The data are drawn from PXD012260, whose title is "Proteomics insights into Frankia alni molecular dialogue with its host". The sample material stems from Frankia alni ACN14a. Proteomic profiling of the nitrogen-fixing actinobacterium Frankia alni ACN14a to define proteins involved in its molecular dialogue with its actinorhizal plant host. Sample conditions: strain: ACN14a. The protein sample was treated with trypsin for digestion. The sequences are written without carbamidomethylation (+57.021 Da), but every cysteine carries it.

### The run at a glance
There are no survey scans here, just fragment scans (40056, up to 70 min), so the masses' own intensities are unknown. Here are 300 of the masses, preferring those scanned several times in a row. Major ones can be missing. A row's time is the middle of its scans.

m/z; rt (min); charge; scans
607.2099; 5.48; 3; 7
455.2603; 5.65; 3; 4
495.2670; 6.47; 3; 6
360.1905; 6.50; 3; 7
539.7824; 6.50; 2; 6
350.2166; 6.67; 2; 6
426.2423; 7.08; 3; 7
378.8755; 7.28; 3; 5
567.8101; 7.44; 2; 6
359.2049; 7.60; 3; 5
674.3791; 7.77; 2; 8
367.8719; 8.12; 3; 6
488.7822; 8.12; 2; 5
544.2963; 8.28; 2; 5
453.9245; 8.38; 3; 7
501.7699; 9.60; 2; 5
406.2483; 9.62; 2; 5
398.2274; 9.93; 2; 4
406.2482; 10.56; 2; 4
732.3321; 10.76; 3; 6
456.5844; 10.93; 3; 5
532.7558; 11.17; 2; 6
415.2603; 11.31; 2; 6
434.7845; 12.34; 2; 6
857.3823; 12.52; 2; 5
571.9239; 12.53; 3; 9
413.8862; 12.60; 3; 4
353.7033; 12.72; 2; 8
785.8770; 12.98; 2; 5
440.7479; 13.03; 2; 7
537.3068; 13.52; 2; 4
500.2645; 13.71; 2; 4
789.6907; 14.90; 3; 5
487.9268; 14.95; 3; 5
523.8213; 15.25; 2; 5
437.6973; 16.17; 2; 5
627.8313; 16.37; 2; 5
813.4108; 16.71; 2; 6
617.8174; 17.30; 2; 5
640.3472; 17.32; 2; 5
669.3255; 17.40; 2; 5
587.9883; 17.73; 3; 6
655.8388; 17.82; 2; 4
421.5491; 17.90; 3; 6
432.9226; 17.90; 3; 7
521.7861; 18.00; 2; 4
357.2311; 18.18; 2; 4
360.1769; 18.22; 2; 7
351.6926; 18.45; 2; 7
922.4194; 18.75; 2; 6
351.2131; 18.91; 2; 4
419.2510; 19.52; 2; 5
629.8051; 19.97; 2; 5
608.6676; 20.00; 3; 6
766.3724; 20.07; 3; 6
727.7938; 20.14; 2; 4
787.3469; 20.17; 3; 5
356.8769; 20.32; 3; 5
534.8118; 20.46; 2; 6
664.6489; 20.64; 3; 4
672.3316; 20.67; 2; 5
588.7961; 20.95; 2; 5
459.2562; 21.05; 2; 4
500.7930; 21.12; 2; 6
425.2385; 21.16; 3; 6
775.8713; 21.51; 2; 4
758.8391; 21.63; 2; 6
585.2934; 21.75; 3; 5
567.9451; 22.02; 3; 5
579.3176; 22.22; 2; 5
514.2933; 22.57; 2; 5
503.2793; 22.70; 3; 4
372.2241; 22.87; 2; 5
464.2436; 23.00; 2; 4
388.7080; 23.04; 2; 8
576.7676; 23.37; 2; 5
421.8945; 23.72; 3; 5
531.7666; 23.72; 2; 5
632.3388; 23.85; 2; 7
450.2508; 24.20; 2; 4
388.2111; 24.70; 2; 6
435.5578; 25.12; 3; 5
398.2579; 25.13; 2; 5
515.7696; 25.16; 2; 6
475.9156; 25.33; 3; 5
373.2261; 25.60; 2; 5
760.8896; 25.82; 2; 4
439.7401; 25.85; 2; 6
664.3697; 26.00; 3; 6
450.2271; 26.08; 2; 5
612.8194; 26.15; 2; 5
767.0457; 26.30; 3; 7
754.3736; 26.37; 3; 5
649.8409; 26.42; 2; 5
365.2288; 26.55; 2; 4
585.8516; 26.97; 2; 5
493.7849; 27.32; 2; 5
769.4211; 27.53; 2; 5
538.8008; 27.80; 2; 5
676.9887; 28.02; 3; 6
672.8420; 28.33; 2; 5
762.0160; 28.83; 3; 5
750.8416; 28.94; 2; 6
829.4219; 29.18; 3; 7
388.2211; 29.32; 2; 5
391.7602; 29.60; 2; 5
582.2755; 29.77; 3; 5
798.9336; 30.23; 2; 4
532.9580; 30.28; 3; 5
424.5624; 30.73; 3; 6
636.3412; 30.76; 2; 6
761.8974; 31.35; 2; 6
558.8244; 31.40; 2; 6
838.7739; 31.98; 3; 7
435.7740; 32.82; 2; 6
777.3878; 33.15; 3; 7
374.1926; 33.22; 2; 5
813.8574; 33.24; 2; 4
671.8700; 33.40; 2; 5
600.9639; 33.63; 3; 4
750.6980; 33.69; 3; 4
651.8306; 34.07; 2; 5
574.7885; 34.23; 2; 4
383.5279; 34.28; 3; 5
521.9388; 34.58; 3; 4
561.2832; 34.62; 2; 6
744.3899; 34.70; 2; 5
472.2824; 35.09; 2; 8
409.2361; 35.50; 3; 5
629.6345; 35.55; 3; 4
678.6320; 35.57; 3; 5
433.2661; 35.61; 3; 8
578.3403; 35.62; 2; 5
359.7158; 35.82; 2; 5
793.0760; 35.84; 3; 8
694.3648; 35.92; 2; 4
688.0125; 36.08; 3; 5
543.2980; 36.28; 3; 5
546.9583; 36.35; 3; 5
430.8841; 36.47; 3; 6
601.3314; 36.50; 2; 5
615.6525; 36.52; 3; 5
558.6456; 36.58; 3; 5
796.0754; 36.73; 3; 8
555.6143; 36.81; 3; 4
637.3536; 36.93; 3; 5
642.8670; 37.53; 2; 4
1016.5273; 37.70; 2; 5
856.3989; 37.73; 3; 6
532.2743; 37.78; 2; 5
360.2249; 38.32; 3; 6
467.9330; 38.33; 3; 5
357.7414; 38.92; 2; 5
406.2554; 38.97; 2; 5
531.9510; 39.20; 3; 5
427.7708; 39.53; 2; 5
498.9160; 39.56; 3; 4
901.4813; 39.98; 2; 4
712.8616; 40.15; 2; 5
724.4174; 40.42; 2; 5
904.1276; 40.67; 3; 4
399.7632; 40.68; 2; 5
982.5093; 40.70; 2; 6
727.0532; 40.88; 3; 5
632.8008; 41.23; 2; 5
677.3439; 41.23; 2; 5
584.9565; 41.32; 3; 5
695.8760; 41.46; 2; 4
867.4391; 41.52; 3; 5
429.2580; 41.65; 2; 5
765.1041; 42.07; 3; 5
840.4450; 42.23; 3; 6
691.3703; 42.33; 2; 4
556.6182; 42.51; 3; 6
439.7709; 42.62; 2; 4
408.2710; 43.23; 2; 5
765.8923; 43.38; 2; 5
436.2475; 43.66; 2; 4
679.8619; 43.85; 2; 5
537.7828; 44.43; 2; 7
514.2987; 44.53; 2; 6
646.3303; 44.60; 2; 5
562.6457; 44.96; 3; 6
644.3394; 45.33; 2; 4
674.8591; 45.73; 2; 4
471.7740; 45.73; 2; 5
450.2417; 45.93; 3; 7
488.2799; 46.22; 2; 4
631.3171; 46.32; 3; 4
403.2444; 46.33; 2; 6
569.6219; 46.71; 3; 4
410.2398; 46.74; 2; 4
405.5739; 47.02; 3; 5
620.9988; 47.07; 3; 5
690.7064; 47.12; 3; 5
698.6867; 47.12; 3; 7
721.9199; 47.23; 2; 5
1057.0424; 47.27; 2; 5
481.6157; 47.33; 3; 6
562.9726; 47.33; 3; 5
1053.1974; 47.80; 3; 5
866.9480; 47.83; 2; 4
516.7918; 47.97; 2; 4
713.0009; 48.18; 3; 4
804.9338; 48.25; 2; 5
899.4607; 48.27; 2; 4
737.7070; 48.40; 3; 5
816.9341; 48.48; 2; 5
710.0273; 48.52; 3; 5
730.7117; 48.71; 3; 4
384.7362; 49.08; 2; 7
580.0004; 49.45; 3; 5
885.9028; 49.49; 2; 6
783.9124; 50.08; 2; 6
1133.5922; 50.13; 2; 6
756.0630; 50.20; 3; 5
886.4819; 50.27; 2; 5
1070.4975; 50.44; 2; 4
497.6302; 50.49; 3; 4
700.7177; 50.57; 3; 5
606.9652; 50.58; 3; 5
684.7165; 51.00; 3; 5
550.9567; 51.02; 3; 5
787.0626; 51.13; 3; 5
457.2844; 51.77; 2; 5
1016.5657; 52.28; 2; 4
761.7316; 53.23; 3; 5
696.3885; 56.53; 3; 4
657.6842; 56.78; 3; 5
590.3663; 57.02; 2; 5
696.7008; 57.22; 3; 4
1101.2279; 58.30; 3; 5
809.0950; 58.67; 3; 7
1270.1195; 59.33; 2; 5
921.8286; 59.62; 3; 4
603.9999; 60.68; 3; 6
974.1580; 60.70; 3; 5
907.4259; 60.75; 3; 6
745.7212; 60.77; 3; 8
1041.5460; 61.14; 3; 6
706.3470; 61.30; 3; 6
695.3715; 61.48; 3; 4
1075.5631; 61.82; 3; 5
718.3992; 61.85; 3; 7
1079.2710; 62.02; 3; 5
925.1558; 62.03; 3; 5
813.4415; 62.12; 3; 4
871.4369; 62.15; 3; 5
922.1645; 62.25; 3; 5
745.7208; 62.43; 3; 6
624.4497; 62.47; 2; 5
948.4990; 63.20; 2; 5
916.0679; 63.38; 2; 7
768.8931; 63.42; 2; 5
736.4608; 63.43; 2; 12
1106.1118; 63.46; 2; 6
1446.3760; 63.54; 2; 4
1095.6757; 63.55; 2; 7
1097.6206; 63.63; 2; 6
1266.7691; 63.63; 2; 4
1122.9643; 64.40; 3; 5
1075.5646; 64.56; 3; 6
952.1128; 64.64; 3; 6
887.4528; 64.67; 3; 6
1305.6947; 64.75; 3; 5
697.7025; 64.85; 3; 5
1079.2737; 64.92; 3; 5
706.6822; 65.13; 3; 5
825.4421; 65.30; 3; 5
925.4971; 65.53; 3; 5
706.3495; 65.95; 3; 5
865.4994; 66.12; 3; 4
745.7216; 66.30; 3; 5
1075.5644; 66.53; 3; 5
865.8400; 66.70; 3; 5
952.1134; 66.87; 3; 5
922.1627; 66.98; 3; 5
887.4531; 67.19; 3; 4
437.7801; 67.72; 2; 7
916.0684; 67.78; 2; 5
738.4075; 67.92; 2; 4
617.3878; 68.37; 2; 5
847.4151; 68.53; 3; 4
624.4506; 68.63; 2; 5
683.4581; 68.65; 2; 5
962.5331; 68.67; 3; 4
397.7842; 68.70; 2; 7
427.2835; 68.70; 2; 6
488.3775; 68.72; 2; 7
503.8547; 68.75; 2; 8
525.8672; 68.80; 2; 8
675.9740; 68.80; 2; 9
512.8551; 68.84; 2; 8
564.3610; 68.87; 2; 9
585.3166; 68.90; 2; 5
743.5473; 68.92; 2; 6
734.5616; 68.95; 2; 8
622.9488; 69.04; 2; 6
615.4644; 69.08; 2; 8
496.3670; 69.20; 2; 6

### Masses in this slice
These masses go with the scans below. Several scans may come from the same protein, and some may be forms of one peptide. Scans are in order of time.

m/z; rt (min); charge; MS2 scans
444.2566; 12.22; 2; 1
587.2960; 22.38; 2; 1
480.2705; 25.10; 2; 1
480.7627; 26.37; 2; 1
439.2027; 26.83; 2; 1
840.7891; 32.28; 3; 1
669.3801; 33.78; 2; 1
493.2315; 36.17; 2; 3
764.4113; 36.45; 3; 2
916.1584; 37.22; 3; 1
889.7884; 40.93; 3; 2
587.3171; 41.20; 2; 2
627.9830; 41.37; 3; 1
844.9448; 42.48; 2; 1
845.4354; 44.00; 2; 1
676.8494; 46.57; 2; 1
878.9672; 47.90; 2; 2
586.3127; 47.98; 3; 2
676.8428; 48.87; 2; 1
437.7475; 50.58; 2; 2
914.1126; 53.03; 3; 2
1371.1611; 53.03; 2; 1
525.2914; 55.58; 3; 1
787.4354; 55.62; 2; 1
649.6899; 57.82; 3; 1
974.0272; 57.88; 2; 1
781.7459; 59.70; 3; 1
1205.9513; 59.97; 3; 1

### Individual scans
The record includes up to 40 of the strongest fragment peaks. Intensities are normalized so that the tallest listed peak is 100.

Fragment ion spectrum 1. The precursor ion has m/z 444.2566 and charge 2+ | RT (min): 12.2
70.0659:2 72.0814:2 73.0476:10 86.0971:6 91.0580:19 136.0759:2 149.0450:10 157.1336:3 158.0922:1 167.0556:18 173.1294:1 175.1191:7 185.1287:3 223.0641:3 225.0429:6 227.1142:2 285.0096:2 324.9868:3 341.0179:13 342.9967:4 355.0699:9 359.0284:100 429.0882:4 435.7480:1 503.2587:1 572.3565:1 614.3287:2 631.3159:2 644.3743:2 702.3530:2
Candidate: SRAEGLVR - 0.70
Fragment assignments: 175.1191 (y1 +R); 644.3743 (y6); 614.3287 (b6); 158.0922 (y1-NH3); 227.1142 (b2-NH3); 435.7480 (parent-NH3++); 72.0814 (V immonium); 86.0971 (L/I immonium)

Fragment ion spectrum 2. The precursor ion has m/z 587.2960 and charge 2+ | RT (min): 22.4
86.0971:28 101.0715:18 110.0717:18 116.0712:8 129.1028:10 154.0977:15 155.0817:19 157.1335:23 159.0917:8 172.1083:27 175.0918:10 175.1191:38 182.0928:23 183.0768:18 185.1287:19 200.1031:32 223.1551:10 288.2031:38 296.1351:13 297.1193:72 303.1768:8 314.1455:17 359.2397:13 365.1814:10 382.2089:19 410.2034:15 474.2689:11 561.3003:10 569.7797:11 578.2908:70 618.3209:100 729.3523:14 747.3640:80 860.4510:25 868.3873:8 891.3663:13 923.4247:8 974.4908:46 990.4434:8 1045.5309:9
Candidate: QANLEGSGEIR - 0.99
Fragment assignments: 175.1191 (y1 +R); 288.2031 (y2 +I); 474.2689 (y4 +GE); 561.3003 (y5 +S); 618.3209 (y6 +G); 747.3640 (y7 +E); 860.4510 (y8 +L); 974.4908 (y9 +N); 1045.5309 (y10 +A); 200.1031 (b2 +QA); 314.1455 (b3 +N); 729.3523 (y7-H2O); 365.1814 (y7-H2O++); 182.0928 (b2-H2O); 183.0768 (b2-NH3); 296.1351 (b3-H2O); 297.1193 (b3-NH3); 410.2034 (b4-NH3); 868.3873 (b9-H2O); 101.0715 (a1); 172.1083 (a2); 578.2908 (parent-H2O++); 86.0971 (L/I immonium)

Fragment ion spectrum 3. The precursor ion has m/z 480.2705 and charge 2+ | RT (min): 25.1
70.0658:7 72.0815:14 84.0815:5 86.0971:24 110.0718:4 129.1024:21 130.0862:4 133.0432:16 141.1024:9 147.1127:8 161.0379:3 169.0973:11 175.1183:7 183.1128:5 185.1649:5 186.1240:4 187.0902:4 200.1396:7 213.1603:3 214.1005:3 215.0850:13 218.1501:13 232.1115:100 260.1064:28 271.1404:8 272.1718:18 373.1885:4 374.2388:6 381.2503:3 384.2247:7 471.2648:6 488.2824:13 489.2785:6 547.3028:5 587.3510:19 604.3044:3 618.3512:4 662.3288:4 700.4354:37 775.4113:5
Candidate: CVIVNGVAK - 0.99
Fragment assignments: 147.1127 (y1 +K); 218.1501 (y2 +A); 374.2388 (y4 +GV); 488.2824 (y5 +N); 587.3510 (y6 +V); 700.4354 (y7 +I); 260.1064 (b2 +CV); 373.1885 (b3 +I); 129.1024 (y1-H2O); 130.0862 (y1-NH3); 200.1396 (y2-H2O); 133.0432 (a1); 232.1115 (a2); 471.2648 (parent-H2O++); 185.1649 (int. VI-CO); 213.1603 (int. VI); 271.1404 (int. VNG); 384.2247 (int. IVNG); 72.0815 (V immonium); 84.0815 (K-NH3 immonium); 86.0971 (L/I immonium)

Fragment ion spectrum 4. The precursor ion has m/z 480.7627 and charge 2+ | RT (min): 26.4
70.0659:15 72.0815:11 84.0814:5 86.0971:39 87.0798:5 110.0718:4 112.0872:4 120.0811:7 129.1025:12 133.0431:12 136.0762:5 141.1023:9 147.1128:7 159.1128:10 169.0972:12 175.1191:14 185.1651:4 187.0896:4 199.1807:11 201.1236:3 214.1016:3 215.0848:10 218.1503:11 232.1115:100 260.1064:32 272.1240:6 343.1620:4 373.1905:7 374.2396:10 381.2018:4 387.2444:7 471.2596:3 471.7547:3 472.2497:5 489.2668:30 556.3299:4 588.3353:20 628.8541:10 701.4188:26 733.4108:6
Compared with scan 3, the neutral mass is about 0.98 Da heavier. Recurring here: that scan's b2, b3, y1, y2 and y4. Shifted by that mass: that scan's y5 to 489.2668, y6 to 588.3353, y7 to 701.4188.
Candidate: CVIVN(deam)GVAK - 0.99
Fragment assignments: 147.1128 (y1 +K); 218.1503 (y2 +A); 374.2396 (y4 +GV); 489.2668 (y5 +N(deam)); 588.3353 (y6 +V); 701.4188 (y7 +I); 260.1064 (b2 +CV); 373.1905 (b3 +I); 129.1025 (y1-H2O); 201.1236 (y2-NH3); 133.0431 (a1); 232.1115 (a2); 471.7547 (parent-H2O++); 272.1240 (int. VN(deam)G); 343.1620 (int. N(deam)GVA); 72.0815 (V immonium); 84.0814 (K-NH3 immonium); 86.0971 (L/I immonium)

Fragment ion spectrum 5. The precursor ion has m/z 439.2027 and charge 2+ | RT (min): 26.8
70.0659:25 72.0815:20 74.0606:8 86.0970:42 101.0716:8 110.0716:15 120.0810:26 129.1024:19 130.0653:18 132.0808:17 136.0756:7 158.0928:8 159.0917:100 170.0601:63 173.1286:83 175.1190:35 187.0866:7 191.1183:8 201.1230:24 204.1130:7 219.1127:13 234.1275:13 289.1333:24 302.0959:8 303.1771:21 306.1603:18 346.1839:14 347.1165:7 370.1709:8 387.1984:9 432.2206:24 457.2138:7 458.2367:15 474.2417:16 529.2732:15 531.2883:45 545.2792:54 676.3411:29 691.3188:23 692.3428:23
Candidate: WCVEAGR - 0.99
Fragment assignments: 175.1190 (y1 +R); 303.1771 (y3 +AG); 432.2206 (y4 +E); 531.2883 (y5 +V); 691.3188 (y6 +C); 347.1165 (b2 +WC); 158.0928 (y1-NH3); 72.0815 (V immonium); 159.0917 (W immonium)
Another precursor seems to contribute: TVFAAPDR, charge 2, m/z 438.73; its peaks: 201.1230 (b2); 387.1984 (y3); 458.2367 (y4); 529.2732 (y5); 676.3411 (y6)

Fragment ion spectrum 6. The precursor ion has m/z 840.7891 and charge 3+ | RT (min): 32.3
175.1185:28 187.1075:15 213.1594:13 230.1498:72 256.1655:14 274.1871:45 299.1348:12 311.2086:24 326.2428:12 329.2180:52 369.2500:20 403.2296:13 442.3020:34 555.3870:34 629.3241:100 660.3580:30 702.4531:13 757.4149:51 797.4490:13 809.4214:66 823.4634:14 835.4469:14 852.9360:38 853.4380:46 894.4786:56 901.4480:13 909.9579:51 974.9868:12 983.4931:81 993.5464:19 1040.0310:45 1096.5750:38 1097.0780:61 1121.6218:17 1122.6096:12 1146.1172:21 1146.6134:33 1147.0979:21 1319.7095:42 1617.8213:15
Candidate: TKVLLFNSPSNPTGAVHKPEEVR - 0.99
Fragment assignments: 175.1185 (y1 +R); 274.1871 (y2 +V); 403.2296 (y3 +E); 629.3241 (y5 +PE); 757.4149 (y6 +K); 894.4786 (y7 +H); 993.5464 (y8 +V); 1319.7095 (y12); 660.3580 (y12++); 1617.8213 (y15 +PSN); 809.4214 (y15++); 852.9360 (y16++ +S); 909.9579 (y17++ +N); 983.4931 (y18++ +F); 1040.0310 (y19++ +L); 1096.5750 (y20++ +L); 1146.1172 (y21++ +V); 230.1498 (b2 +TK); 329.2180 (b3 +V); 442.3020 (b4 +L); 555.3870 (b5 +L); 702.4531 (b6 +F); 901.4480 (y17-NH3++); 974.9868 (y18-NH3++); 311.2086 (b3-H2O); 213.1594 (int. VL); 299.1348 (int. NSP); 326.2428 (int. VLL); 853.4380 (y16++ isotope); 1097.0780 (y20++ isotope); 1146.6134 (y21++ isotope)

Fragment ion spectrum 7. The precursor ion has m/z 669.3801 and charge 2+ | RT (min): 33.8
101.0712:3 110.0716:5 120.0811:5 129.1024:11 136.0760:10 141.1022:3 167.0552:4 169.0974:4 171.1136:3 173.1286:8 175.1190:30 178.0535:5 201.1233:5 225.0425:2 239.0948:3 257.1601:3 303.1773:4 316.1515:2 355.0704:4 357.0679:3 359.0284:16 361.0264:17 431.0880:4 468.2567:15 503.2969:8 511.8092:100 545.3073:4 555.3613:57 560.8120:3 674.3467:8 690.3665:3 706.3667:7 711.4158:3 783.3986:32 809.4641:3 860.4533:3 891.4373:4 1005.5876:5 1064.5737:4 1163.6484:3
Candidate: SLDPVRDPALVR - 0.90
Fragment assignments: 175.1190 (y1 +R); 555.3613 (y5); 511.8092 (y9++); 201.1233 (b2 +SL); 316.1515 (b3 +D); 783.3986 (b7); 1064.5737 (b10 +PAL); 1163.6484 (b11 +V); 257.1601 (y2-NH3); 809.4641 (y7-NH3); 1005.5876 (y9-NH3); 503.2969 (y9-NH3++); 560.8120 (y10-NH3++); 173.1286 (a2); 141.1022 (int. PA-CO); 169.0974 (int. PA); 468.2567 (int. DPVR)

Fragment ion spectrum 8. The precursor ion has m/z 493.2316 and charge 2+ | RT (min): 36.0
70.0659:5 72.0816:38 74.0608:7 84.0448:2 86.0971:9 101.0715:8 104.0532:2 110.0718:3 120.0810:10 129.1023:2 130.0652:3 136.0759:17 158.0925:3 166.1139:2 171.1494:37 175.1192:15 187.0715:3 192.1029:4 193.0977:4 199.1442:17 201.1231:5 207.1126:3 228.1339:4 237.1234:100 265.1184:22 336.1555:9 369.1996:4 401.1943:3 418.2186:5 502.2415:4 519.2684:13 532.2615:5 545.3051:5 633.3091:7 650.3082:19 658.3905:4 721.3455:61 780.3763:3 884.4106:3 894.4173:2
Candidate: TYAMTGWR - 0.99
Fragment assignments: 175.1192 (y1 +R); 418.2186 (y3 +GW); 519.2684 (y4 +T); 650.3082 (y5 +M); 721.3455 (y6 +A); 884.4106 (y7 +Y); 265.1184 (b2 +TY); 336.1555 (b3 +A); 158.0925 (y1-NH3); 401.1943 (y3-NH3); 502.2415 (y4-NH3); 74.0608 (a1); 237.1234 (a2); 104.0532 (M immonium); 136.0759 (Y immonium)
Another precursor seems to contribute: VVVVGENFTYGHR, charge 3, m/z 492.92; its peaks: 199.1442 (b2); 369.1996 (y3); 532.2615 (y4); 633.3091 (y5); 780.3763 (y6); 894.4173 (y7)

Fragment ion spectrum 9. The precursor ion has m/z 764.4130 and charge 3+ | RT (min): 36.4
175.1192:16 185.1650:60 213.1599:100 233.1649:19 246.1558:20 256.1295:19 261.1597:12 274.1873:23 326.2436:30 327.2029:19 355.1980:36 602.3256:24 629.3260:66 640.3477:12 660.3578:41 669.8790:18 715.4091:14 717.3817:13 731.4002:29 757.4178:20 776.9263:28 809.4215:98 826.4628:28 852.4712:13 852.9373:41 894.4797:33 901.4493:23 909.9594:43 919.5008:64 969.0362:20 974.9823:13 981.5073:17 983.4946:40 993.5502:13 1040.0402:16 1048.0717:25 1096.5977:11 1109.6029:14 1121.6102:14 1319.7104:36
Compared with scan 6, this peptide measures about 229.13 Da lighter. Recurring here: scan 6's y8, y12, y12++, y15++, y16++, y17++, y18++ and y19++.
Candidate: VLLFNSPSNPTGAVHKPEEVR - 0.99
Fragment assignments: 175.1192 (y1 +R); 274.1873 (y2 +V); 629.3260 (y5 +PEE); 757.4178 (y6 +K); 894.4797 (y7 +H); 993.5502 (y8 +V); 1121.6102 (y10 +GA); 1319.7104 (y12 +PT); 660.3578 (y12++); 717.3817 (y13++ +N); 809.4215 (y15++ +PS); 852.9373 (y16++ +S); 909.9594 (y17++ +N); 983.4946 (y18++ +F); 1040.0402 (y19++ +L); 213.1599 (b2 +VL); 326.2436 (b3 +L); 901.4493 (y17-NH3++); 974.9823 (y18-NH3++); 185.1650 (a2); 233.1649 (int. LF-CO); 256.1295 (int. PTG); 261.1597 (int. LF); 355.1980 (int. KPE)

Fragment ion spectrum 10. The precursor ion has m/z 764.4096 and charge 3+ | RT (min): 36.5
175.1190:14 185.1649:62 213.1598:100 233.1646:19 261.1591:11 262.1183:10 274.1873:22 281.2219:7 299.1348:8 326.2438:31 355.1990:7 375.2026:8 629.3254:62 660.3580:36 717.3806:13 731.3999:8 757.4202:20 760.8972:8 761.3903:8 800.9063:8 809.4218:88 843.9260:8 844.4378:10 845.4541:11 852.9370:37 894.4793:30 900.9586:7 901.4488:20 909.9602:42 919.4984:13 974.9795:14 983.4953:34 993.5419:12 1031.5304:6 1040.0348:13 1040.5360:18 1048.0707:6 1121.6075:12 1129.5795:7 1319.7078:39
Same precursor as scan 9 and at about the same time. The peaks in common include that scan's y12, y12++, y13++, y15++, y16++, y17++, y18++ and y19++.
Candidate: VLLFNSPSNPTGAVHKPEEVR - 0.99
Fragment assignments: 175.1190 (y1 +R); 274.1873 (y2 +V); 629.3254 (y5 +PEE); 757.4202 (y6 +K); 894.4793 (y7 +H); 993.5419 (y8 +V); 1121.6075 (y10 +GA); 1319.7078 (y12 +PT); 660.3580 (y12++); 717.3806 (y13++ +N); 760.8972 (y14++ +S); 809.4218 (y15++ +P); 852.9370 (y16++ +S); 909.9602 (y17++ +N); 983.4953 (y18++ +F); 1040.0348 (y19++ +L); 213.1598 (b2 +VL); 326.2438 (b3 +L); 800.9063 (y15-NH3++); 843.9260 (y16-H2O++); 900.9586 (y17-H2O++); 901.4488 (y17-NH3++); 974.9795 (y18-NH3++); 1031.5304 (y19-NH3++); 185.1649 (a2); 233.1646 (int. LF-CO); 261.1591 (int. LF); 262.1183 (int. FN); 299.1348 (int. NSP); 355.1990 (int. KPE); 375.2026 (int. LFN); 1040.5360 (y19++ isotope)

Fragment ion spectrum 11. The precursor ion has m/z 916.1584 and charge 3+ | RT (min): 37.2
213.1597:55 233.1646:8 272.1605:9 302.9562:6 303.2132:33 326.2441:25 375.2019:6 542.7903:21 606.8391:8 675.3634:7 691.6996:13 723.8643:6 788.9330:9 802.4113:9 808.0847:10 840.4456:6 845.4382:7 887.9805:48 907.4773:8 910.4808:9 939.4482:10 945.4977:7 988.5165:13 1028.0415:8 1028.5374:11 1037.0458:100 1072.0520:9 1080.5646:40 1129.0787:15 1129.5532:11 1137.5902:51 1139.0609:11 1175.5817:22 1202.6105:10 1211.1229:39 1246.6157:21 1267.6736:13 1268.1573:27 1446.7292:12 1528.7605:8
Against scan 9, the neutral mass is about 455.24 Da heavier. Recurring here: scan 9's b2 and b3. Moved by the same mass, divided by the ion's charge: that scan's y12++ to 887.9805 (y16++ here), y15++ to 1037.0458 (y19++ here), y16++ to 1080.5646 (y20++ here), y17++ to 1137.5902 (y21++ here), y18++ to 1211.1229 (y22++ here).
Candidate: VLLFNSPSNPTGAVHKPEEVREIGR - 0.90
Fragment assignments: 542.7903 (y9++); 606.8391 (y10++ +K); 675.3634 (y11++ +H); 788.9330 (y14++ +GAV); 887.9805 (y16++ +PT); 988.5165 (y18++ +SN); 1037.0458 (y19++ +P); 1080.5646 (y20++ +S); 1137.5902 (y21++ +N); 1211.1229 (y22++ +F); 1267.6736 (y23++ +L); 845.4382 (y23+++); 213.1597 (b2 +VL); 326.2441 (b3 +L); 1028.0415 (y19-H2O++); 1028.5374 (y19-NH3++); 1072.0520 (y20-NH3++); 1129.0787 (y21-NH3++); 1202.6105 (y22-NH3++); 910.4808 (parent-NH3+++); 375.2019 (int. LFN)
Another precursor seems to contribute: GITISIAHVEYQTDKR, charge 2, m/z 915.99; its peaks: 272.1605 (b3); 303.2132 (y2); 939.4482 (y7); 1175.5817 (y9); 1246.6157 (y10); 1446.7292 (y12); 1528.7605 (b14)

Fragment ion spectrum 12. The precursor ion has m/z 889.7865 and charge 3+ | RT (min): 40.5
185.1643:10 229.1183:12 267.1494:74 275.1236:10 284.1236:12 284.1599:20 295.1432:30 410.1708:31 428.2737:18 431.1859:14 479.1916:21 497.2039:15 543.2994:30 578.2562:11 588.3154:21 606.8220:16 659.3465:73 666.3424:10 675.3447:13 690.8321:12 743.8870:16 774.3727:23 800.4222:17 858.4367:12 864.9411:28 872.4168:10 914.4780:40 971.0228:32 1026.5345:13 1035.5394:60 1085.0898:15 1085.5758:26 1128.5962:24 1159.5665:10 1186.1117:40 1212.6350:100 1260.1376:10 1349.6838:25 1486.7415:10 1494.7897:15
Candidate: FFDSVEIVELHHPNKVDAPSGTAR isolated at M+2 - 0.99
Fragment assignments: 588.3154 (y6); 659.3465 (y7 +A); 774.3727 (y8 +D); 1212.6350 (y12); 606.8220 (y12++); 1349.6838 (y13 +H); 675.3447 (y13++); 1486.7415 (y14 +H); 743.8870 (y14++); 800.4222 (y15++ +L); 864.9411 (y16++ +E); 914.4780 (y17++ +V); 971.0228 (y18++ +I); 1035.5394 (y19++ +E); 1085.0898 (y20++ +V); 1128.5962 (y21++ +S); 1186.1117 (y22++ +D); 295.1432 (b2 +FF); 410.1708 (b3 +D); 497.2039 (b4 +S); 666.3424 (y13-H2O++); 1026.5345 (y19-H2O++); 479.1916 (b4-H2O); 578.2562 (b5-H2O); 267.1494 (a2); 229.1183 (int. VE); 275.1236 (int. HH); 284.1236 (int. DAP)

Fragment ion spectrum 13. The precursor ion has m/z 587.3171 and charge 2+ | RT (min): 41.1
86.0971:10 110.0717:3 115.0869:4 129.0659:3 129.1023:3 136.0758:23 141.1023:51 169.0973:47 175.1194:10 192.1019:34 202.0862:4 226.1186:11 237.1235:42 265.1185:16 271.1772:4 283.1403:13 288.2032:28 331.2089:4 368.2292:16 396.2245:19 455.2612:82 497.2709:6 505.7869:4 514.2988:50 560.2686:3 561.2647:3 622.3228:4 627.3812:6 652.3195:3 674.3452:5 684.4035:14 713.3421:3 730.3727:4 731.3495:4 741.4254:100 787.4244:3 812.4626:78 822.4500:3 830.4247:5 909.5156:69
Candidate: YTPAGGLPELR - 0.99
Fragment assignments: 175.1194 (y1 +R); 288.2032 (y2 +L); 514.2988 (y4 +PE); 627.3812 (y5 +L); 684.4035 (y6 +G); 741.4254 (y7 +G); 812.4626 (y8 +A); 909.5156 (y9 +P); 455.2612 (y9++); 505.7869 (y10++ +T); 265.1185 (b2 +YT); 271.1772 (y2-NH3); 497.2709 (y4-NH3); 237.1235 (a2); 129.0659 (int. AG); 141.1023 (int. PA-CO); 169.0973 (int. PA); 226.1186 (int. PAG); 283.1403 (int. PAGG); 396.2245 (int. PAGGL); 86.0971 (L/I immonium); 136.0758 (Y immonium)

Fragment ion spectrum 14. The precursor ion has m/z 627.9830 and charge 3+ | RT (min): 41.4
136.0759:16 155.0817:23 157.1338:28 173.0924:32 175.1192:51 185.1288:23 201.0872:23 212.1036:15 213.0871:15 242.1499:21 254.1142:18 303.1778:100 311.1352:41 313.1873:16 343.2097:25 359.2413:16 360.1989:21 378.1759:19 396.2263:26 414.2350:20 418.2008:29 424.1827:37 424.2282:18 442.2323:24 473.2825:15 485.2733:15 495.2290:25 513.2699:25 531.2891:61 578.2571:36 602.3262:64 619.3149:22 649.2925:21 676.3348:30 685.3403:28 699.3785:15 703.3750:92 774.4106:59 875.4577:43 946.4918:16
Candidate: EAAGLAPGGPDATATALDGAR - 0.99
Fragment assignments: 175.1192 (y1 +R); 303.1778 (y3 +GA); 418.2008 (y4 +D); 531.2891 (y5 +L); 602.3262 (y6 +A); 703.3750 (y7 +T); 774.4106 (y8 +A); 875.4577 (y9 +T); 946.4918 (y10 +A); 685.3403 (y15++); 201.0872 (b2 +EA); 442.2323 (b5 +AGL); 513.2699 (b6 +A); 676.3348 (y15-H2O++); 254.1142 (b3-H2O); 311.1352 (b4-H2O); 173.0924 (a2); 414.2350 (a5); 485.2733 (a6); 155.0817 (int. PG); 157.1338 (int. LA-CO); 185.1288 (int. LA); 212.1036 (int. PGG); 213.0871 (int. PD); 242.1499 (int. AGL); 313.1873 (int. AAGL); 424.1827 (int. PGGPD)

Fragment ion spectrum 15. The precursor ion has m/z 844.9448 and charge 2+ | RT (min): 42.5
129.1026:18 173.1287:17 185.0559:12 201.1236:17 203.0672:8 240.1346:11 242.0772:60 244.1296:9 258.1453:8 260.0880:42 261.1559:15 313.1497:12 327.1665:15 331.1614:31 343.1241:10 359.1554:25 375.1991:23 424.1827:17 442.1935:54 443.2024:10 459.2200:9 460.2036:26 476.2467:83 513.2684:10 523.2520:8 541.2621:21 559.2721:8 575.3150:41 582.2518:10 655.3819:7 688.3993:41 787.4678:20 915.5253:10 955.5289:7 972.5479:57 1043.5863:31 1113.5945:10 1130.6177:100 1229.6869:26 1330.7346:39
Candidate: DSGVTVSAGQVLVTNGGK - 0.99
Fragment assignments: 261.1559 (y3 +GGK); 375.1991 (y4 +N); 476.2467 (y5 +T); 575.3150 (y6 +V); 688.3993 (y7 +L); 787.4678 (y8 +V); 915.5253 (y9 +Q); 972.5479 (y10 +G); 1043.5863 (y11 +A); 1130.6177 (y12 +S); 1229.6869 (y13 +V); 1330.7346 (y14 +T); 203.0672 (b2 +DS); 260.0880 (b3 +G); 359.1554 (b4 +V); 460.2036 (b5 +T); 559.2721 (b6 +V); 129.1026 (y1-H2O); 244.1296 (y3-NH3); 459.2200 (y5-NH3); 955.5289 (y10-NH3); 1113.5945 (y12-NH3); 185.0559 (b2-H2O); 242.0772 (b3-H2O); 442.1935 (b5-H2O); 541.2621 (b6-H2O); 331.1614 (a4); 173.1287 (int. VT-CO); 201.1236 (int. VT); 240.1346 (int. GVT-H2O); 258.1453 (int. GVT)

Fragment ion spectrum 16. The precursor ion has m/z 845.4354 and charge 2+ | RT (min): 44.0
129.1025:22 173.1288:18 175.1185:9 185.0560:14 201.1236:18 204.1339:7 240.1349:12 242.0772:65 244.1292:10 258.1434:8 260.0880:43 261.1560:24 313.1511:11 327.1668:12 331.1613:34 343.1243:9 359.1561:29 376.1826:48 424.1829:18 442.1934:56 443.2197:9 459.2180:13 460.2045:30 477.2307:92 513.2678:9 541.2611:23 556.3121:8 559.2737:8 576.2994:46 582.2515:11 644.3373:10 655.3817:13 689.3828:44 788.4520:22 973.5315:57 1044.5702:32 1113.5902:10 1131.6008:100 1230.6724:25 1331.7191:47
Relative to scan 15, the neutral mass is about 0.98 Da heavier. Shared peaks include scan 15's b3, b4, b5, b6 and y3. Moved by the same mass: that scan's y4 to 376.1826, y5 to 477.2307, y6 to 576.2994, y7 to 689.3828, y8 to 788.4520.
Candidate: DSGVTVSAGQVLVTN(deam)GGK - 0.99
Fragment assignments: 204.1339 (y2 +GK); 261.1560 (y3 +G); 376.1826 (y4 +N(deam)); 477.2307 (y5 +T); 576.2994 (y6 +V); 689.3828 (y7 +L); 788.4520 (y8 +V); 973.5315 (y10 +GQ); 1044.5702 (y11 +A); 1131.6008 (y12 +S); 1230.6724 (y13 +V); 1331.7191 (y14 +T); 260.0880 (b3 +DSG); 359.1561 (b4 +V); 460.2045 (b5 +T); 559.2737 (b6 +V); 129.1025 (y1-H2O); 244.1292 (y3-NH3); 459.2180 (y5-H2O); 1113.5902 (y12-H2O); 185.0560 (b2-H2O); 242.0772 (b3-H2O); 442.1934 (b5-H2O); 541.2611 (b6-H2O); 331.1613 (a4); 173.1288 (int. VT-CO); 201.1236 (int. VT); 240.1349 (int. GVT-H2O); 258.1434 (int. GVT)

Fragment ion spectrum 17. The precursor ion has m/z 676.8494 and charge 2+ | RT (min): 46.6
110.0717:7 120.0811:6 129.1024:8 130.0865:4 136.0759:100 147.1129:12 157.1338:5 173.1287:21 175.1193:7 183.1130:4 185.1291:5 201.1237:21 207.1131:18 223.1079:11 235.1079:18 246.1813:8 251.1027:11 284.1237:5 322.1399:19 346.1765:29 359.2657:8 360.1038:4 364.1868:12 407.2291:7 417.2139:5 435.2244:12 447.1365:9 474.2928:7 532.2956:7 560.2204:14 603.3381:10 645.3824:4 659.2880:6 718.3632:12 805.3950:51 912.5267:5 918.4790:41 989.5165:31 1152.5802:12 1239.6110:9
Candidate: LSYALSDEDLVK - 0.99
Fragment assignments: 147.1129 (y1 +K); 246.1813 (y2 +V); 359.2657 (y3 +L); 474.2928 (y4 +D); 603.3381 (y5 +E); 718.3632 (y6 +D); 805.3950 (y7 +S); 918.4790 (y8 +L); 989.5165 (y9 +A); 1152.5802 (y10 +Y); 1239.6110 (y11 +S); 201.1237 (b2 +LS); 364.1868 (b3 +Y); 435.2244 (b4 +A); 129.1024 (y1-H2O); 130.0865 (y1-NH3); 183.1130 (b2-H2O); 346.1765 (b3-H2O); 417.2139 (b4-H2O); 173.1287 (a2); 407.2291 (a4); 157.1338 (int. AL-CO); 185.1291 (int. AL); 207.1131 (int. YA-CO); 223.1079 (int. SY-CO); 235.1079 (int. YA); 251.1027 (int. SY); 322.1399 (int. SYA); 360.1038 (int. DED); 447.1365 (int. SDED); 136.0759 (Y immonium)

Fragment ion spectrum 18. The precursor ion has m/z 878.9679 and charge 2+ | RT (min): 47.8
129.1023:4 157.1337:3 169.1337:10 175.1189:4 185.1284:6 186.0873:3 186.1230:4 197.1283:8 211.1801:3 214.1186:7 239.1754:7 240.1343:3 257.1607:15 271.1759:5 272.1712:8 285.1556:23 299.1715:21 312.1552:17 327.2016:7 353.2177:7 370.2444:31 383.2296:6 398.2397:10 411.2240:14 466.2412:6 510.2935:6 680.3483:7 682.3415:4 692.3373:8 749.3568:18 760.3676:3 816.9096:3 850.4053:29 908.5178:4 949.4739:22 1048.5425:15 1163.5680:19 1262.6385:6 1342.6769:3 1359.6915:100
Candidate: LAGGVPVDVVTGPEAGYR - 0.99
Fragment assignments: 175.1189 (y1 +R); 466.2412 (y4 +AGY); 692.3373 (y6 +PE); 749.3568 (y7 +G); 850.4053 (y8 +T); 949.4739 (y9 +V); 1048.5425 (y10 +V); 1163.5680 (y11 +D); 1262.6385 (y12 +V); 1359.6915 (y13 +P); 680.3483 (y13++); 185.1284 (b2 +LA); 299.1715 (b4 +GG); 398.2397 (b5 +V); 157.1337 (a2); 271.1759 (a4); 370.2444 (a5); 169.1337 (int. VP-CO); 186.0873 (int. AGG); 197.1283 (int. VP); 214.1186 (int. GGV); 285.1556 (int. AGGV); 312.1552 (int. PVD); 353.2177 (int. GVPV); 411.2240 (int. VPVD); 510.2935 (int. PVDVV)

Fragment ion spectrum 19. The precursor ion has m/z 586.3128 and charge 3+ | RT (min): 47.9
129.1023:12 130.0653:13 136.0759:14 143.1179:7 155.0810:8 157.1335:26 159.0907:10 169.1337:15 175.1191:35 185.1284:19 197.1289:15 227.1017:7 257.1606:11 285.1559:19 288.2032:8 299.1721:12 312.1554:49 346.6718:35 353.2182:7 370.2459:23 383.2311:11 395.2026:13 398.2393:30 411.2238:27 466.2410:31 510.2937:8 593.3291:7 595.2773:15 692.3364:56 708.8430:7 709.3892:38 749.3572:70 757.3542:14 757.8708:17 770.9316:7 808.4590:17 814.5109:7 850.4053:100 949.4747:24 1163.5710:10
The same neutral mass as scan 18, at another charge and at about the same time. The peaks in common include that scan's b5, y1, y4, y6, y7, y8, y9 and y11.
Candidate: LAGGVPVDVVTGPEAGYR - 0.99
Fragment assignments: 175.1191 (y1 +R); 395.2026 (y3 +GY); 466.2410 (y4 +A); 692.3364 (y6 +PE); 346.6718 (y6++); 749.3572 (y7 +G); 850.4053 (y8 +T); 949.4747 (y9 +V); 1163.5710 (y11 +DV); 185.1284 (b2 +LA); 299.1721 (b4 +GG); 398.2393 (b5 +V); 709.3892 (b8 +PVD); 808.4590 (b9 +V); 157.1335 (a2); 370.2459 (a5); 155.0810 (int. GP); 169.1337 (int. VP-CO); 197.1289 (int. VP); 227.1017 (int. PE); 285.1559 (int. AGGV); 312.1554 (int. PVD); 353.2182 (int. GVPV); 411.2238 (int. VPVD); 510.2937 (int. PVDVV); 136.0759 (Y immonium)

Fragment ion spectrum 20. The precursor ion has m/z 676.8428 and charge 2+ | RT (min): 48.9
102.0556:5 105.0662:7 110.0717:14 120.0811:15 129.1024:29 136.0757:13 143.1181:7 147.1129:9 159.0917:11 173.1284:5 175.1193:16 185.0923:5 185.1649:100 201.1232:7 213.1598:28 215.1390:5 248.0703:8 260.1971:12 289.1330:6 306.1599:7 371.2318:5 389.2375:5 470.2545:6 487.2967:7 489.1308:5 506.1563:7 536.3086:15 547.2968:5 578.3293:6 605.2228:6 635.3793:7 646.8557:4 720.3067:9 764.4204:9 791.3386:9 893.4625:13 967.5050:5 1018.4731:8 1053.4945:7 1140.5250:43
Candidate: VISCEEVFELK - 0.99
Fragment assignments: 147.1129 (y1 +K); 260.1971 (y2 +L); 389.2375 (y3 +E); 536.3086 (y4 +F); 635.3793 (y5 +V); 764.4204 (y6 +E); 893.4625 (y7 +E); 1053.4945 (y8 +C); 1140.5250 (y9 +S); 213.1598 (b2 +VI); 129.1024 (y1-H2O); 371.2318 (y3-H2O); 185.1649 (a2); 173.1284 (int. IS-CO); 201.1232 (int. IS); 248.0703 (int. SC); 506.1563 (int. SCEE); 102.0556 (E immonium); 120.0811 (F immonium)

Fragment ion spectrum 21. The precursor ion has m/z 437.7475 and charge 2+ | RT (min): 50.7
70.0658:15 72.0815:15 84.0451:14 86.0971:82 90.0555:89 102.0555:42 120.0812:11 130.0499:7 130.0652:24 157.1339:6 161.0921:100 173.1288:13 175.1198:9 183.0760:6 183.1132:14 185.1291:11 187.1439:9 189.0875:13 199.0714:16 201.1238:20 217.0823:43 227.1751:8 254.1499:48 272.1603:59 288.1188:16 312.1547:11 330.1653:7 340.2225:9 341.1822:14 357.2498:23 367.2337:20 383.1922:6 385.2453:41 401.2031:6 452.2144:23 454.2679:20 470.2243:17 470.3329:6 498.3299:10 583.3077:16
Candidate: LSALLSEAA - 0.99
Fragment assignments: 90.0555 (y1 +A); 161.0921 (y2 +A); 201.1238 (b2 +LS); 272.1603 (b3 +A); 385.2453 (b4 +L); 498.3299 (b5 +L); 183.1132 (b2-H2O); 254.1499 (b3-H2O); 367.2337 (b4-H2O); 173.1288 (a2); 357.2498 (a4); 470.3329 (a5); 157.1339 (int. AL-CO); 185.1291 (int. AL); 189.0875 (int. SE-CO); 199.0714 (int. SE-H2O); 217.0823 (int. SE); 227.1751 (int. LL); 288.1188 (int. SEA); 312.1547 (int. LSE-H2O); 330.1653 (int. LSE); 401.2031 (int. LSEA); 84.0451 (E-H2O immonium); 86.0971 (L/I immonium); 102.0555 (E immonium)

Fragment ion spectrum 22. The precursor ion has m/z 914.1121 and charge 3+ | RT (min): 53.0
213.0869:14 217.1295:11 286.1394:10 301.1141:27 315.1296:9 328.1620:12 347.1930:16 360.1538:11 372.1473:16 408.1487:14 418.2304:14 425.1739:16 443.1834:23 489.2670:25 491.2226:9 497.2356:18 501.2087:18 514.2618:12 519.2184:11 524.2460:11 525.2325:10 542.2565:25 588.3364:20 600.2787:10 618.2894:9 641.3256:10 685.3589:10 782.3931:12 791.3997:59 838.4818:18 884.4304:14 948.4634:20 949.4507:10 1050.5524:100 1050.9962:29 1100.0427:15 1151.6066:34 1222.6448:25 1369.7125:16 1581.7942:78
Candidate: AAGQDVVGFGAGEPDFATPDHIVAAAEK - 0.99
Fragment assignments: 347.1930 (y3 +AEK); 418.2304 (y4 +A); 489.2670 (y5 +A); 588.3364 (y6 +V); 838.4818 (y8 +HI); 1050.5524 (y10 +PD); 1151.6066 (y11 +T); 1222.6448 (y12 +A); 1369.7125 (y13 +F); 685.3589 (y13++); 1581.7942 (y15 +PD); 791.3997 (y15++); 884.4304 (y17++ +GE); 948.4634 (y19++ +GA); 1100.0427 (y22++ +VGF); 328.1620 (b4); 542.2565 (b6 +DV); 641.3256 (b7 +V); 782.3931 (y15-H2O++); 425.1739 (b5-H2O); 524.2460 (b6-H2O); 525.2325 (b6-NH3); 514.2618 (a6); 213.0869 (int. PD); 301.1141 (int. GQD); 315.1296 (int. GAGE); 360.1538 (int. PDF)

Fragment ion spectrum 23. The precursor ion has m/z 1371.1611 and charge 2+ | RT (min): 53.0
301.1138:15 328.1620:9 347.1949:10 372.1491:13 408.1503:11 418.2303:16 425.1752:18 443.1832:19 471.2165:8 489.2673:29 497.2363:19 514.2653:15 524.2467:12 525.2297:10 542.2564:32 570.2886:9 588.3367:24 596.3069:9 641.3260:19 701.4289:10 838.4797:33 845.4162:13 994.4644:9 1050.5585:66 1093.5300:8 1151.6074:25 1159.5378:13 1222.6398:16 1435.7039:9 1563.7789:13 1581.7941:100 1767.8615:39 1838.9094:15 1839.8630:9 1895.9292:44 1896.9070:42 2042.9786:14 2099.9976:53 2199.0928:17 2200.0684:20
Candidate: AAGQDVVGFGAGEPDFATPDHIVAAAEK isolated at M+1 - 0.99
Fragment assignments: 347.1949 (y3 +AEK); 418.2303 (y4 +A); 489.2673 (y5 +A); 588.3367 (y6 +V); 701.4289 (y7 +I); 838.4797 (y8 +H); 1050.5585 (y10 +PD); 1151.6074 (y11 +T); 1222.6398 (y12 +A); 1581.7941 (y15 +PDF); 1767.8615 (y17 +GE); 1838.9094 (y18 +A); 1895.9292 (y19 +G); 2042.9786 (y20 +F); 2099.9976 (y21 +G); 2199.0928 (y22 +V); 328.1620 (b4); 443.1832 (b5 +D); 542.2564 (b6 +V); 641.3260 (b7 +V); 845.4162 (b9 +GF); 1159.5378 (b13); 1563.7789 (y15-H2O); 425.1752 (b5-H2O); 524.2467 (b6-H2O); 525.2297 (b6-NH3); 514.2653 (a6); 301.1138 (int. GQD); 372.1491 (int. AGQD)

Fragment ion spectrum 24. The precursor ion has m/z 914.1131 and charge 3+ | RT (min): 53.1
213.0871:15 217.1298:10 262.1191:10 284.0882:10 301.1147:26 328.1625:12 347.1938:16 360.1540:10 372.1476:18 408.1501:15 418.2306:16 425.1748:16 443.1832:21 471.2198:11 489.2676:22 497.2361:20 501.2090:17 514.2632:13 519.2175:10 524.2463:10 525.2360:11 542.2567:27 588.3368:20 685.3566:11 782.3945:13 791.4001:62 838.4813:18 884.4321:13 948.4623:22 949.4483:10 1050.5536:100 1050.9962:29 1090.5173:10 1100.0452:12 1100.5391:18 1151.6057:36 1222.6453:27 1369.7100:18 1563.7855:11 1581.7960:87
The same precursor as scan 22 and at about the same time. Shared peaks include scan 22's y12, y13, y13++, y15, y15++, y17++, y19++ and y22++.
Candidate: AAGQDVVGFGAGEPDFATPDHIVAAAEK - 0.99
Fragment assignments: 347.1938 (y3 +AEK); 418.2306 (y4 +A); 489.2676 (y5 +A); 588.3368 (y6 +V); 838.4813 (y8 +HI); 1050.5536 (y10 +PD); 1151.6057 (y11 +T); 1222.6453 (y12 +A); 1369.7100 (y13 +F); 685.3566 (y13++); 1581.7960 (y15 +PD); 791.4001 (y15++); 884.4321 (y17++ +GE); 948.4623 (y19++ +GA); 1100.0452 (y22++ +VGF); 328.1625 (b4); 542.2567 (b6 +DV); 1563.7855 (y15-H2O); 782.3945 (y15-H2O++); 425.1748 (b5-H2O); 524.2463 (b6-H2O); 525.2360 (b6-NH3); 514.2632 (a6); 213.0871 (int. PD); 262.1191 (int. GFG); 301.1147 (int. GQD); 360.1540 (int. PDF); 1100.5391 (y22++ isotope)

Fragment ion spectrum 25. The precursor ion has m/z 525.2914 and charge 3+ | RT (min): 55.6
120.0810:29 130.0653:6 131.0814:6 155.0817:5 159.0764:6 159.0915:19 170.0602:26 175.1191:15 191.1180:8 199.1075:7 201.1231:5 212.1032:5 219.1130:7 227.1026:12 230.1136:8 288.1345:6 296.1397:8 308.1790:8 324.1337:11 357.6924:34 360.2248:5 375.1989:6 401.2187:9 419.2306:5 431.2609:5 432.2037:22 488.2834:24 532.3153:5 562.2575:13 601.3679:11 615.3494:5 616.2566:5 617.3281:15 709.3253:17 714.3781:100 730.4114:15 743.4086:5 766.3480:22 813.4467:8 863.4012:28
Candidate: FASILTQVPELAER - 0.99
Fragment assignments: 175.1191 (y1 +R); 375.1989 (y3 +AE); 488.2834 (y4 +L); 617.3281 (y5 +E); 714.3781 (y6 +P); 357.6924 (y6++); 813.4467 (y7 +V); 219.1130 (b2 +FA); 419.2306 (b4 +SI); 532.3153 (b5 +L); 288.1345 (b3-H2O); 401.2187 (b4-H2O); 615.3494 (b6-H2O); 743.4086 (b7-H2O); 191.1180 (a2); 131.0814 (int. AS-CO); 159.0764 (int. AS); 199.1075 (int. PE-CO); 201.1231 (int. SI); 212.1032 (int. TQ-H2O); 227.1026 (int. PE); 230.1136 (int. TQ); 120.0810 (F immonium)

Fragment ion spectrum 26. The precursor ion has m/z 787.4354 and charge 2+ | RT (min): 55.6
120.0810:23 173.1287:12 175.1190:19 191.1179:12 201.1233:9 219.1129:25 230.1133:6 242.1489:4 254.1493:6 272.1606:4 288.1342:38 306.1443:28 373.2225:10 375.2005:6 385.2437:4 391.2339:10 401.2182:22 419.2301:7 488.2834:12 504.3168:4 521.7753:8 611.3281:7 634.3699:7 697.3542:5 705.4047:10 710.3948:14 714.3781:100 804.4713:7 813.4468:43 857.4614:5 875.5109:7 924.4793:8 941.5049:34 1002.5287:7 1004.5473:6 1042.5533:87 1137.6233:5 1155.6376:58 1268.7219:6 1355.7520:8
The same neutral mass as scan 25, at another charge and at about the same time. Recurring here: that scan's b2, b4, y1, y3, y4, y6 and y7.
Candidate: FASILTQVPELAER - 0.99
Fragment assignments: 175.1190 (y1 +R); 375.2005 (y3 +AE); 488.2834 (y4 +L); 714.3781 (y6 +PE); 813.4468 (y7 +V); 941.5049 (y8 +Q); 1042.5533 (y9 +T); 521.7753 (y9++); 1155.6376 (y10 +L); 1268.7219 (y11 +I); 1355.7520 (y12 +S); 219.1129 (b2 +FA); 306.1443 (b3 +S); 419.2301 (b4 +I); 697.3542 (y6-NH3); 924.4793 (y8-NH3); 1137.6233 (y10-H2O); 288.1342 (b3-H2O); 401.2182 (b4-H2O); 191.1179 (a2); 391.2339 (a4); 173.1287 (int. SI-CO); 201.1233 (int. SI); 230.1133 (int. TQ); 254.1493 (int. ASI-H2O); 272.1606 (int. ASI); 385.2437 (int. ASIL); 120.0810 (F immonium)

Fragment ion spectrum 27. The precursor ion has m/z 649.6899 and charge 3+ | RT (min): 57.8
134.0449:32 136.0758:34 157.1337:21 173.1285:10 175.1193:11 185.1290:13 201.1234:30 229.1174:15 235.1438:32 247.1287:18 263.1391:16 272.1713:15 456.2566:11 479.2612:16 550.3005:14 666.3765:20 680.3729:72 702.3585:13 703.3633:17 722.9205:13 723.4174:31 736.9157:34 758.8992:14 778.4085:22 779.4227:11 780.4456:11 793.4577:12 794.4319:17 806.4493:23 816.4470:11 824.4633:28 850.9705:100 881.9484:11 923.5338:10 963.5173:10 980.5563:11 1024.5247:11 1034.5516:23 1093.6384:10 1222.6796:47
Candidate: IADRPGLTVGLEHLLDLD - 0.99
Fragment assignments: 134.0449 (y1 +D); 247.1287 (y2 +L); 1024.5247 (y9); 185.1290 (b2 +IA); 456.2566 (b4 +DR); 723.4174 (b7 +PGL); 824.4633 (b8 +T); 923.5338 (b9 +V); 980.5563 (b10 +G); 1093.6384 (b11 +L); 1222.6796 (b12 +E); 680.3729 (b13++ +H); 736.9157 (b14++ +L); 793.4577 (b15++ +L); 850.9705 (b16++ +D); 229.1174 (y2-H2O); 806.4493 (b8-H2O); 157.1337 (a2); 173.1285 (int. TV-CO); 201.1234 (int. TV); 479.2612 (int. HLLD)

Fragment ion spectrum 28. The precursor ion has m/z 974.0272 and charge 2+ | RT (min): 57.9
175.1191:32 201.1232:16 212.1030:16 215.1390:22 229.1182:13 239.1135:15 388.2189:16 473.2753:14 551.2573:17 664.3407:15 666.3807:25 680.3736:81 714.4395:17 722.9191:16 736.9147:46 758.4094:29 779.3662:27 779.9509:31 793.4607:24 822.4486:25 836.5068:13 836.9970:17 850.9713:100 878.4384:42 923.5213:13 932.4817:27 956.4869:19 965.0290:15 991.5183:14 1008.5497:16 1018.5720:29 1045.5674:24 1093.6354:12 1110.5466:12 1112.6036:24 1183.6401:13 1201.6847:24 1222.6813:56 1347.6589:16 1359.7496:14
The same neutral mass as scan 27, at another charge and at about the same time. Recurring here: scan 27's b9, b11, b12, b13++, b14++, b15++ and b16++.
Candidate: IADRPGLTVGLEHLLDLD - 0.90
Fragment assignments: 923.5213 (b9); 1093.6354 (b11 +GL); 1222.6813 (b12 +E); 1359.7496 (b13 +H); 680.3736 (b13++); 736.9147 (b14++ +L); 793.4607 (b15++ +L); 850.9713 (b16++ +D); 229.1182 (y2-H2O); 965.0290 (parent-H2O++)

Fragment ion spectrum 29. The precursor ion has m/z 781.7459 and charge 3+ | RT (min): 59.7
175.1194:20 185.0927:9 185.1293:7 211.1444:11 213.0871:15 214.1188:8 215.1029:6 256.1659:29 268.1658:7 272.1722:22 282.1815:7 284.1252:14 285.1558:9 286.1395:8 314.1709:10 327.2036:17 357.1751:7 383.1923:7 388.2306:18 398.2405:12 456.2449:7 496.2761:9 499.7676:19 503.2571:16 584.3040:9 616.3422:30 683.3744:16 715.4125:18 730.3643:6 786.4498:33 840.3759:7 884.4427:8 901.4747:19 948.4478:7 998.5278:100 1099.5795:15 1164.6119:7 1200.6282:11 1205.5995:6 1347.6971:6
Candidate: AALAAADVVVDFTTPDAVLDNVR - 0.99
Fragment assignments: 175.1194 (y1 +R); 388.2306 (y3 +NV); 503.2571 (y4 +D); 616.3422 (y5 +L); 715.4125 (y6 +V); 786.4498 (y7 +A); 901.4747 (y8 +D); 998.5278 (y9 +P); 499.7676 (y9++); 1099.5795 (y10 +T); 1200.6282 (y11 +T); 1347.6971 (y12 +F); 256.1659 (b3 +AAL); 327.2036 (b4 +A); 398.2405 (b5 +A); 584.3040 (b7 +AD); 683.3744 (b8 +V); 884.4427 (y8-NH3); 185.0927 (int. PD-CO); 185.1293 (int. AL); 213.0871 (int. PD); 214.1188 (int. NV); 215.1029 (int. DV); 284.1252 (int. PDA); 286.1395 (int. ADV); 314.1709 (int. DVV); 357.1751 (int. AADV); 383.1923 (int. PDAV); 496.2761 (int. PDAVL)

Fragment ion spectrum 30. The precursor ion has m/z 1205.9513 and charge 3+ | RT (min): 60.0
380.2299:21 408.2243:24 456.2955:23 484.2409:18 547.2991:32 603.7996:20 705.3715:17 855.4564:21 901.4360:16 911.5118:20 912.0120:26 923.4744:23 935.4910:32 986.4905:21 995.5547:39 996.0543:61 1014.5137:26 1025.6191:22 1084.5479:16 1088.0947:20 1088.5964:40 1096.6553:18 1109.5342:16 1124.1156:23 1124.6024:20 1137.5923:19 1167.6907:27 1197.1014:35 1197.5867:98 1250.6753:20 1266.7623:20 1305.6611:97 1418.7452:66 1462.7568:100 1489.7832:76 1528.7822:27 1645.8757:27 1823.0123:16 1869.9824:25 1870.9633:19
Candidate: GRTPTTSAELCQLILEEAGVAIVPGEAFGTPGFAR - 0.90
Fragment assignments: 547.2991 (y5); 705.3715 (y7 +GT); 923.4744 (y9 +AF); 1109.5342 (y11 +GE); 603.7996 (y12++ +P); 1305.6611 (y13 +V); 1418.7452 (y14 +I); 1489.7832 (y15 +A); 1645.8757 (y17 +GV); 901.4360 (b9); 1014.5137 (b10 +L); 1528.7822 (b14)

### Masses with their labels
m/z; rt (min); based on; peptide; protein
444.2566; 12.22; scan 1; SRAEGLVR (uncertain); Type II/type IV pathway secretion protein (Q0RR43), if the peptide is right
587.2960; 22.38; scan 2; QANLEGSGEIR; Type II/type IV pathway secretion protein (Q0RR43)
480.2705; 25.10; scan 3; CVIVNGVAK; aspC
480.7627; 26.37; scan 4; CVIVN(deam)GVAK; aspC
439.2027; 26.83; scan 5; WCVEAGR; dapB
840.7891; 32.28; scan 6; TKVLLFNSPSNPTGAVHKPEEVR; aspC
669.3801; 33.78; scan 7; SLDPVRDPALVR; Type II/type IV pathway secretion protein (Q0RR43)
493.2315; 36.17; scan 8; TYAMTGWR; aspC
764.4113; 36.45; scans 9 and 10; VLLFNSPSNPTGAVHKPEEVR; aspC
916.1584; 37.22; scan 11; VLLFNSPSNPTGAVHKPEEVREIGR; aspC
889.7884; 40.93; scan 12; FFDSVEIVELHHPNKVDAPSGTAR isolated at M+2; dapB
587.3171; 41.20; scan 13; YTPAGGLPELR; aspC
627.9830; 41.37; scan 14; EAAGLAPGGPDATATALDGAR; dapB
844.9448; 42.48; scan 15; DSGVTVSAGQVLVTNGGK; aspC
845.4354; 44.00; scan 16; DSGVTVSAGQVLVTN(deam)GGK; aspC
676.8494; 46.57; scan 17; LSYALSDEDLVK; aspC
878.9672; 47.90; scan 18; LAGGVPVDVVTGPEAGYR; aspC
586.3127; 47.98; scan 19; LAGGVPVDVVTGPEAGYR; aspC
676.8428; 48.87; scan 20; VISCEEVFELK; Type II/type IV pathway secretion protein (Q0RR43)
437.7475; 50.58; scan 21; LSALLSEAA; aspC
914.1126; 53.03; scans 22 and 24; AAGQDVVGFGAGEPDFATPDHIVAAAEK; aspC
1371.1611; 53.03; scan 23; AAGQDVVGFGAGEPDFATPDHIVAAAEK isolated at M+1; aspC
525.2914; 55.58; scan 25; FASILTQVPELAER; aspC
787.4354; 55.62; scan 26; FASILTQVPELAER; aspC
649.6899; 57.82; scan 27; IADRPGLTVGLEHLLDLD; dapB
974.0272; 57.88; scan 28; IADRPGLTVGLEHLLDLD; dapB
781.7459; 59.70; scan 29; AALAAADVVVDFTTPDAVLDNVR; dapB
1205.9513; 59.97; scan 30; GRTPTTSAELCQLILEEAGVAIVPGEAFGTPGFAR; aspC

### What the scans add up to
- Scans 2, 7 and 20: 3 peptides of Type II/type IV pathway secretion protein (FRAAL1319, Q0RR43). These scans cover residues 19-30, 224-234 and 247-257 of its 427 residues. Scan 1 may belong here too.
- Scans 3, 4, 6, 8, 9, 10, 11, 13, 15, 16, 17, 18, 19, 21, 22, 23, 24, 25, 26 and 30: 13 peptides of Aminotransferase (aspC, Q0RRT8). These scans cover residues 28-55, 65-75, 85-102, 135-152, 166-192, 217-247, 340-386 and 391-399 of its 399 residues.
- Scans 5, 12, 14, 27, 28 and 29: 5 peptides of 4-hydroxy-tetrahydrodipicolinate reductase (dapB, Q0RDT3). These scans cover residues 28-57, 109-132, 143-163 and 218-235 of its 235 residues.